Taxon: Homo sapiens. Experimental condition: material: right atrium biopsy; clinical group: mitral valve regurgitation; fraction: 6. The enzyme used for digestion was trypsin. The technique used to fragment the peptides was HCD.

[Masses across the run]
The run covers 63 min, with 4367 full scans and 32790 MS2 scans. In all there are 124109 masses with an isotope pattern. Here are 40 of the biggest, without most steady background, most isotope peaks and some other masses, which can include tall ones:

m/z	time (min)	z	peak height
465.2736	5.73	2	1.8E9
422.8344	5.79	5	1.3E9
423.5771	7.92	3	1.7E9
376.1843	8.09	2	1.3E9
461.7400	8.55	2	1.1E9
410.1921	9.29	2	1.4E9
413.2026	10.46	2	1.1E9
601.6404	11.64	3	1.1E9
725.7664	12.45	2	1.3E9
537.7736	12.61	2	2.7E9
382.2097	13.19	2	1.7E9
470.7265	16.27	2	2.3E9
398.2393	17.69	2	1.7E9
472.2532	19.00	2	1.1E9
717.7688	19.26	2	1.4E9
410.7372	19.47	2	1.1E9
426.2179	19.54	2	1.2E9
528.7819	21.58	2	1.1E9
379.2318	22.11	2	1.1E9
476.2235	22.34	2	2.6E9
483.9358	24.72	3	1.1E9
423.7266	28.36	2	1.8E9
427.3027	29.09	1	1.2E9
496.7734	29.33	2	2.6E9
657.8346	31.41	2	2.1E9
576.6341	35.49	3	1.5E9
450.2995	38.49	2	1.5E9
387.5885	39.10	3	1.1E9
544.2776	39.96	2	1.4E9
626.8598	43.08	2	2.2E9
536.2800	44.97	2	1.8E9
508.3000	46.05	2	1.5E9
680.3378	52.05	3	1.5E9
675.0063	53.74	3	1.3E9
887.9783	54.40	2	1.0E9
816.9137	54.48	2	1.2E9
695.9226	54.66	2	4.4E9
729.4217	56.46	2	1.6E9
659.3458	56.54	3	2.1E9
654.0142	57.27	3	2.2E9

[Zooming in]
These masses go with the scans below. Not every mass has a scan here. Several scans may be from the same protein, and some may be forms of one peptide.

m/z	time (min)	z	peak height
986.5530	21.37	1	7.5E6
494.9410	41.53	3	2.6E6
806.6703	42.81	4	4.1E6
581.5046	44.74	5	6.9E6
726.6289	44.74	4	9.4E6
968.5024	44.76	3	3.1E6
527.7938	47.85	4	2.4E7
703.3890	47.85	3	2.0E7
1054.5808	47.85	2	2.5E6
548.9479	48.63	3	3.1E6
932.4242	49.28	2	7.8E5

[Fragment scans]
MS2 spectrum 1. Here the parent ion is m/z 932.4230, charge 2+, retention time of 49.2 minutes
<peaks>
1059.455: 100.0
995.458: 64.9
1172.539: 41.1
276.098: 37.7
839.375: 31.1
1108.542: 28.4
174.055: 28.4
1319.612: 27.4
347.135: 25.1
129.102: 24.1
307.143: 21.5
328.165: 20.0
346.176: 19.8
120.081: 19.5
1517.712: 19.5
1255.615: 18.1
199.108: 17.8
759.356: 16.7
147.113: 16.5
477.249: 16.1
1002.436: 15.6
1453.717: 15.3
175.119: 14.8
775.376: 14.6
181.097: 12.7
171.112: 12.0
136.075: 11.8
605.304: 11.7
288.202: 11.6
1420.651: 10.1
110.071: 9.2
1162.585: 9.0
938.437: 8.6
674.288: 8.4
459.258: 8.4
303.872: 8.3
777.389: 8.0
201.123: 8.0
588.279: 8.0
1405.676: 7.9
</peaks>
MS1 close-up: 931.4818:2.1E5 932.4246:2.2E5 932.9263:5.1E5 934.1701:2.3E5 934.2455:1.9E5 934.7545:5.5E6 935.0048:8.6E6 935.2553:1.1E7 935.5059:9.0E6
Peak identities: y(9) at 1059.455; y(9)-CH4SO at 995.458; y(10) at 1172.539; b(2) at 276.098; y(7) at 839.375; y(10)-CH4SO at 1108.542; y(11) at 1319.612; b(3) at 347.135; y(1)-H2O at 129.102; y(2) at 307.143; internal PTF-H2O at 328.165; internal PTF at 346.176; immonium F at 120.081; y(13) at 1517.712; y(11)-CH4SO at 1255.615; internal PT at 199.108; y(13)++ at 759.356; y(1) at 147.113; y(4) at 477.249; y(8) at 1002.436; y(13)-CH4SO at 1453.717; y(7)-CH4SO at 775.376; internal PT-H2O at 181.097; internal LG at 171.112; immonium Y at 136.075; y(5) at 605.304; y(12) at 1420.651; y(8)-CH4SO at 938.437; b(6)-H2O at 674.288; internal PTFL at 459.258; y(5)-NH3 at 588.279
Best match: GW(diox)APTFLGYSM(ox)QGLC(cam)K (prob. 90%)
From: Solute carrier family 25 member 3 (SLC25A3, Q00325)

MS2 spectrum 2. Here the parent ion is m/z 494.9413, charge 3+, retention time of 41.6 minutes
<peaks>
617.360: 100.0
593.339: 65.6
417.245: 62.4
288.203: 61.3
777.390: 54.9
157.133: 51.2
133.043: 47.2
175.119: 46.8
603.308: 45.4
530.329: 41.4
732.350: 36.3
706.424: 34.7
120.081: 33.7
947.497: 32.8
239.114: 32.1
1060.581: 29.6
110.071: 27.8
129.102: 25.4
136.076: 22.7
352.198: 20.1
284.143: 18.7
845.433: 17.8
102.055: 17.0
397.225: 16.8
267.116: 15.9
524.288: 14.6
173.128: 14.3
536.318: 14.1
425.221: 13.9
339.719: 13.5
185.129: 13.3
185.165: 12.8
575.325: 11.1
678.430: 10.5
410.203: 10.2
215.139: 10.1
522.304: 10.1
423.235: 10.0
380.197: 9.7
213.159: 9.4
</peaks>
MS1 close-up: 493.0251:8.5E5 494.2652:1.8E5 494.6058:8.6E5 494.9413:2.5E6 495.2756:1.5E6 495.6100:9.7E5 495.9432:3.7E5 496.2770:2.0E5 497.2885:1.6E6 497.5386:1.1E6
Peak identities: y(5) at 617.360; b(6) at 593.339; y(3) at 417.245; y(2) at 288.203; y(6) at 777.390; a(2) at 157.133; immonium C(cam) at 133.043; y(1) at 175.119; y(4) at 530.329; b(7) at 706.424; y(8) at 947.497; internal TH at 239.114; y(9) at 1060.581; immonium H at 110.071; internal LTH at 352.198; immonium E at 102.055; b(5) at 536.318; b(2) at 185.129; b(6)-H2O at 575.325; a(7) at 678.430; internal LT at 215.139; b(4) at 423.235; y(6)-H2O++ at 380.197
Best match: ALTHLGIC(cam)SLEIR (prob. 99%)
From: Myosin-binding protein H-like (MYBPHL, A2RUH7)

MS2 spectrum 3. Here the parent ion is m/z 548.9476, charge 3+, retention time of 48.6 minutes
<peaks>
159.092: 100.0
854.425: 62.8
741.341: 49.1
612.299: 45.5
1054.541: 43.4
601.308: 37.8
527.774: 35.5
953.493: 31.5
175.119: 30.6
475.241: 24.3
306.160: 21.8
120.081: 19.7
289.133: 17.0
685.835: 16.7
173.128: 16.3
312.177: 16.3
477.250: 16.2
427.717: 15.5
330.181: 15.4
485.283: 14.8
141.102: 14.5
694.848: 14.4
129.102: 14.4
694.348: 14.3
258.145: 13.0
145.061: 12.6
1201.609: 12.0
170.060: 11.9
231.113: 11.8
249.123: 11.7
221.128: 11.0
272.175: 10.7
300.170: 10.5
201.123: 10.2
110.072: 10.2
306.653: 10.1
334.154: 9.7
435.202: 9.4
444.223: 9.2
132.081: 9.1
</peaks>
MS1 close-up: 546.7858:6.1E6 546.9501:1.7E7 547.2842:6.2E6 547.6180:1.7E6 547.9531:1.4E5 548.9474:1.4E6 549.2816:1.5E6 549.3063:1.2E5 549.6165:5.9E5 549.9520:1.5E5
Peak identities: immonium W at 159.092; y(6) at 854.425; y(5) at 741.341; y(4) at 612.299; y(8) at 1054.541; y(9)++ at 601.308; y(8)++ at 527.774; y(7) at 953.493; y(1) at 175.119; y(3) at 475.241; internal WF-CO at 306.160; immonium F at 120.081; y(10)-NH3++ at 685.835; internal TV-CO at 173.128; y(2) at 312.177; y(7)++ at 477.250; y(6)++ at 427.717; y(10)++ 13C at 694.848; y(10)++ at 694.348; b(3) at 258.145; b(2) at 145.061; y(9) at 1201.609; internal FT-H2O at 231.113; internal FT at 249.123; internal FT-CO at 221.128; internal LW-CO at 272.175; internal LW at 300.170; internal TV at 201.123; immonium H at 110.072; y(4)++ at 306.653; internal WF at 334.154; internal WFT at 435.202; b(4) at 444.223
Best match: SGLWFTVLEHYHR (prob. 99%)
From: Myosin-binding protein H-like (MYBPHL, A2RUH7)

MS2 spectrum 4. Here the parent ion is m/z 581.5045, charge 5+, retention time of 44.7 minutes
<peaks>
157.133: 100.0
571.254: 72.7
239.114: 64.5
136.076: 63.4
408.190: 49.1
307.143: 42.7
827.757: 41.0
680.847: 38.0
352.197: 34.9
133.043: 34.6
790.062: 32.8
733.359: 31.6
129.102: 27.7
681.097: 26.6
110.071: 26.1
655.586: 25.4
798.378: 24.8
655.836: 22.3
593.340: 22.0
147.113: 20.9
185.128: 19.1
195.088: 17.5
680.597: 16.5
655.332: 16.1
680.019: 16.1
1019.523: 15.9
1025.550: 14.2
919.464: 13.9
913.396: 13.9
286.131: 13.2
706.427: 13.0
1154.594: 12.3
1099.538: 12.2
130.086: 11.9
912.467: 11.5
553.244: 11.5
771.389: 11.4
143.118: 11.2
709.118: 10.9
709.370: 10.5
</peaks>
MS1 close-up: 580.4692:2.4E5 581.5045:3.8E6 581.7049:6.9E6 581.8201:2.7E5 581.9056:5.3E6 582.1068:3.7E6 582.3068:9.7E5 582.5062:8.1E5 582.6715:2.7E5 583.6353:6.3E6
Against scan 2, the neutral mass is about 1420.68 Da heavier. The peaks in common include that scan's b(2), b(6) and b(7).
Peak identities: a(2) at 157.133; y(4) at 571.254; internal TH at 239.114; immonium Y at 136.076; y(3) at 408.190; y(2) at 307.143; y(22)+++ at 827.757; internal LTH at 352.197; immonium C(cam) at 133.043; y(21)+++ at 790.062; y(19)+++ at 733.359; y(1)-H2O at 129.102; immonium H at 110.071; y(7) at 798.378; b(6) at 593.340; y(1) at 147.113; b(2) at 185.128; y(18)+++ at 680.019; y(18)++ at 1019.523; y(16)++ at 919.464; y(4)++ at 286.131; b(7) at 706.427; y(19)++ at 1099.538; y(1)-NH3 at 130.086; y(4)-H2O at 553.244
Best match: ALTHLGIC(cam)SLEIRKPGPFDGGIYTC(cam)K (prob. 99%)
From: Myosin-binding protein H-like (MYBPHL, A2RUH7)

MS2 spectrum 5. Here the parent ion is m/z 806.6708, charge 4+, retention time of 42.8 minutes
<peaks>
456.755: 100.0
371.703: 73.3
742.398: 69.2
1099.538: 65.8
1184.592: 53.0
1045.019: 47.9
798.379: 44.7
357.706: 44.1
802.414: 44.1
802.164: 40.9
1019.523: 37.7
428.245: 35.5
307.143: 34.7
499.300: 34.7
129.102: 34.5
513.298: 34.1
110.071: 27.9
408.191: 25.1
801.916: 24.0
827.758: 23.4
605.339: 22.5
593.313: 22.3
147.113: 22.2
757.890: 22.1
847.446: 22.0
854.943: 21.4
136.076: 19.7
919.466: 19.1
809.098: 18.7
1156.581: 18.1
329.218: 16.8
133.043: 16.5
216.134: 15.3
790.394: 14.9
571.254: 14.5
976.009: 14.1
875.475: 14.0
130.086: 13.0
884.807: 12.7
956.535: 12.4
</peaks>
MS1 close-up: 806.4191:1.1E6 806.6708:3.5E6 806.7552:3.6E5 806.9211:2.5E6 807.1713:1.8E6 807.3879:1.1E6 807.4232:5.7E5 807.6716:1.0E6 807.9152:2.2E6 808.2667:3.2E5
Peak identities: b(8)++ at 456.755; b(6)++ at 371.703; b(6) at 742.398; y(19)++ at 1099.538; y(21)++ at 1184.592; y(7) at 798.379; parent-NH3++++ 13C at 802.414; parent-NH3++++ at 802.164; y(18)++ at 1019.523; b(7)++ at 428.245; y(2) at 307.143; y(1)-H2O at 129.102; b(9)++ at 513.298; immonium H at 110.071; y(3) at 408.191; parent-H2O++++ at 801.916; y(22)+++ at 827.758; b(5) at 605.339; b(10)++ at 593.313; y(1) at 147.113; b(13)++ at 757.890; y(15)++ at 854.943; immonium Y at 136.076; y(16)++ at 919.466; b(21)+++ at 809.098; immonium C(cam) at 133.043; y(4) at 571.254; y(17)++ at 976.009; y(1)-NH3 at 130.086; b(24)+++ at 884.807; b(16)++ at 956.535
Best match: YRALTHLGIC(cam)SLEIRKPGPFDGGIYTC(cam)K at M+1 (prob. 99%)
From: Myosin-binding protein H-like (MYBPHL, A2RUH7)

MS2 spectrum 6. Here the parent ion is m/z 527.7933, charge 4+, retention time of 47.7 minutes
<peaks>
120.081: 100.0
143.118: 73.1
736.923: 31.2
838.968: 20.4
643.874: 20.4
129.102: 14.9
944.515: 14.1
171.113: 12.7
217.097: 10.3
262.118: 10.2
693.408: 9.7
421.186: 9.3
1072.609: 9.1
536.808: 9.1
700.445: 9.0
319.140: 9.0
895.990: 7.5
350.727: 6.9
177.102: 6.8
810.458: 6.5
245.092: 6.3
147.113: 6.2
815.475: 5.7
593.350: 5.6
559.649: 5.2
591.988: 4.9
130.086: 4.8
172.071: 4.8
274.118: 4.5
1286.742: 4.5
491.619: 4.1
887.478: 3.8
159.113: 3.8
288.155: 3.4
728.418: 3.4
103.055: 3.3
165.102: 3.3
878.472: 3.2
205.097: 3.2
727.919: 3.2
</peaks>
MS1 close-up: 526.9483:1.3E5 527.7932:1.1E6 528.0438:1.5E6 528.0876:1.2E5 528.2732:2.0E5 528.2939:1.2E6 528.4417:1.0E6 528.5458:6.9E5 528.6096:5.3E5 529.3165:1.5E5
Peak identities: immonium F at 120.081; a(2) at 143.118; y(14)++ at 736.923; y(16)++ at 838.968; y(12)++ at 643.874; y(1)-H2O at 129.102; y(9) at 944.515; b(2) at 171.113; internal FN at 262.118; y(13)++ at 693.408; y(10) at 1072.609; y(10)++ at 536.808; y(7) at 700.445; internal FNG at 319.140; y(17)++ at 895.990; y(7)++ at 350.727; internal GF-CO at 177.102; y(15)++ at 810.458; y(1) at 147.113; y(8) at 815.475; y(11)++ at 593.350; y(16)+++ at 559.649; y(1)-NH3 at 130.086; internal NG at 172.071; y(12) at 1286.742; y(14)+++ at 491.619; y(17)-NH3++ at 887.478; internal SVT at 288.155; y(14)-NH3++ at 728.418; internal GF at 205.097; y(14)-H2O++ at 727.919
Best match: GIFNGFSVTLKEDGVRGLAK (prob. 99%)
From: Solute carrier family 25 member 3 (SLC25A3, Q00325)

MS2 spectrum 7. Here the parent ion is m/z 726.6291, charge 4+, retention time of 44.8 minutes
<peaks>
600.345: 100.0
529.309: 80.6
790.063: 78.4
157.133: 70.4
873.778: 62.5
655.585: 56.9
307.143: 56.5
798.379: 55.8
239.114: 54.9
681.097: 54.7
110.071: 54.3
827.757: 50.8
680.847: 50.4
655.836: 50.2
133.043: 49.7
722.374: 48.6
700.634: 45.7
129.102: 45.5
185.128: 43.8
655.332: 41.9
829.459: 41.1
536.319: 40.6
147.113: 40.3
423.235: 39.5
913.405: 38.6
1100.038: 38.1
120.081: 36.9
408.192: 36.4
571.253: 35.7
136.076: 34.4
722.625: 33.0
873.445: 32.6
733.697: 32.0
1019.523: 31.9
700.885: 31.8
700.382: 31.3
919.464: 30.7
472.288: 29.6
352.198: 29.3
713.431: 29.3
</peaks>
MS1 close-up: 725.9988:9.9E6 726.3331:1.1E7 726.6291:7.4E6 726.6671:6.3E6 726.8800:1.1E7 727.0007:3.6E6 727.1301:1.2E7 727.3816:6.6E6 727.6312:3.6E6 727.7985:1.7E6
Same neutral mass as scan 4, in a different charge state and at about the same time. Recurring here: scan 4's y(2), y(3), y(4), y(7), y(16)++, y(18)++, y(21)+++ and y(22)+++.
Peak identities: y(21)+++ at 790.063; a(2) at 157.133; y(23)+++ 13C at 873.778; y(23)++++ 13C at 655.585; y(2) at 307.143; y(7) at 798.379; internal TH at 239.114; immonium H at 110.071; y(22)+++ at 827.757; y(23)++++ 13C2 at 655.836; immonium C(cam) at 133.043; parent-NH3++++ at 722.374; y(1)-H2O at 129.102; b(2) at 185.128; y(23)++++ at 655.332; b(5) at 536.319; y(1) at 147.113; b(4) at 423.235; y(8) at 913.405; immonium F at 120.081; y(3) at 408.192; y(4) at 571.253; immonium Y at 136.076; parent-NH3++++ 13C at 722.625; y(23)+++ at 873.445; y(18)++ at 1019.523; y(16)++ at 919.464; internal LTH at 352.198
Best match: ALTHLGIC(cam)SLEIRKPGPFDGGIYTC(cam)K (prob. 90%)
From: Myosin-binding protein H-like (MYBPHL, A2RUH7)
Further peaks fit a co-eluting peptide: EHINLGC(cam)DM(ox)DFDIAGPSIR (3+, m/z 726.00): y(4) at 472.288; y(5) at 529.309; y(6) at 600.345; y(7) at 713.431

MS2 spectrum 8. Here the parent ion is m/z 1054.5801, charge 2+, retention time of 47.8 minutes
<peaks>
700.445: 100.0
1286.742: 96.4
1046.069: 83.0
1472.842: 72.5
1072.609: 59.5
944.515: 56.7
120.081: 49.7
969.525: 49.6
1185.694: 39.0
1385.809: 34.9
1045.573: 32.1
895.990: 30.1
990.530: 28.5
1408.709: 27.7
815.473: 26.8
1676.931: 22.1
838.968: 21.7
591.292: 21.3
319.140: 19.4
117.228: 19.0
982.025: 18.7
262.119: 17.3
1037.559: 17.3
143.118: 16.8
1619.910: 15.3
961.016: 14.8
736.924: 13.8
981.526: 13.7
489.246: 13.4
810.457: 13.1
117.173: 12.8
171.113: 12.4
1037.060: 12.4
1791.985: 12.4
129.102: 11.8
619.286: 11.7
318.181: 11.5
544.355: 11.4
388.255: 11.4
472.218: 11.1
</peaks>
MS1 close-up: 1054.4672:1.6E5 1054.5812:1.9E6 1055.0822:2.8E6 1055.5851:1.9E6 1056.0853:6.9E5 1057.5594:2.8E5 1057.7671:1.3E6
Same neutral mass as scan 6, at another charge and at about the same time. The peaks in common include that scan's y(8), y(9), y(10), y(12), y(14)++, y(15)++, y(16)++ and y(17)++.
Peak identities: y(7) at 700.445; y(12) at 1286.742; parent-NH3++ at 1046.069; y(14) at 1472.842; y(10) at 1072.609; y(9) at 944.515; immonium F at 120.081; y(18)++ at 969.525; y(11) at 1185.694; y(13) at 1385.809; parent-H2O++ at 1045.573; y(17)++ at 895.990; b(13) at 1408.709; y(8) at 815.473; y(16) at 1676.931; y(16)++ at 838.968; internal FNG at 319.140; b(19)++ 13C at 982.025; internal FN at 262.119; a(2) at 143.118; y(15) at 1619.910; y(18)-NH3++ at 961.016; y(14)++ at 736.924; b(19)++ at 981.526; b(5) at 489.246; y(15)++ at 810.457; b(2) at 171.113; y(1)-H2O at 129.102; b(6)-NH3 at 619.286; b(3) at 318.181; y(5) at 544.355; y(4) at 388.255; b(5)-NH3 at 472.218
Best match: GIFNGFSVTLKEDGVRGLAK (prob. 99%)
From: Solute carrier family 25 member 3 (SLC25A3, Q00325)

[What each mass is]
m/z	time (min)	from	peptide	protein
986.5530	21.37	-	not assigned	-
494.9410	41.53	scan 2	ALTHLGIC(cam)SLEIR	MYBPHL
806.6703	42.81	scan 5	YRALTHLGIC(cam)SLEIRKPGPFDGGIYTC(cam)K at M+1	MYBPHL
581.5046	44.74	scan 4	ALTHLGIC(cam)SLEIRKPGPFDGGIYTC(cam)K	MYBPHL
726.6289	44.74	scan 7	ALTHLGIC(cam)SLEIRKPGPFDGGIYTC(cam)K	MYBPHL
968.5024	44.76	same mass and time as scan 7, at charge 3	ALTHLGIC(cam)SLEIRKPGPFDGGIYTC(cam)K	MYBPHL
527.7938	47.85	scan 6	GIFNGFSVTLKEDGVRGLAK	SLC25A3
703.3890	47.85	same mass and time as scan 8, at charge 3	GIFNGFSVTLKEDGVRGLAK	SLC25A3
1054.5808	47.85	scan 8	GIFNGFSVTLKEDGVRGLAK	SLC25A3
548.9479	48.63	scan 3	SGLWFTVLEHYHR	MYBPHL
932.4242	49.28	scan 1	GW(diox)APTFLGYSM(ox)QGLC(cam)K	SLC25A3

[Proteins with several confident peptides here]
- Scans 1, 6 and 8: 2 peptides of Solute carrier family 25 member 3 (SLC25A3, Q00325). These scans cover residues 102-137 of its 362 residues.
- Scans 2, 3, 4, 5 and 7: 4 peptides of Myosin-binding protein H-like (MYBPHL, A2RUH7). These scans cover residues 189-201 and 307-334 of its 354 residues.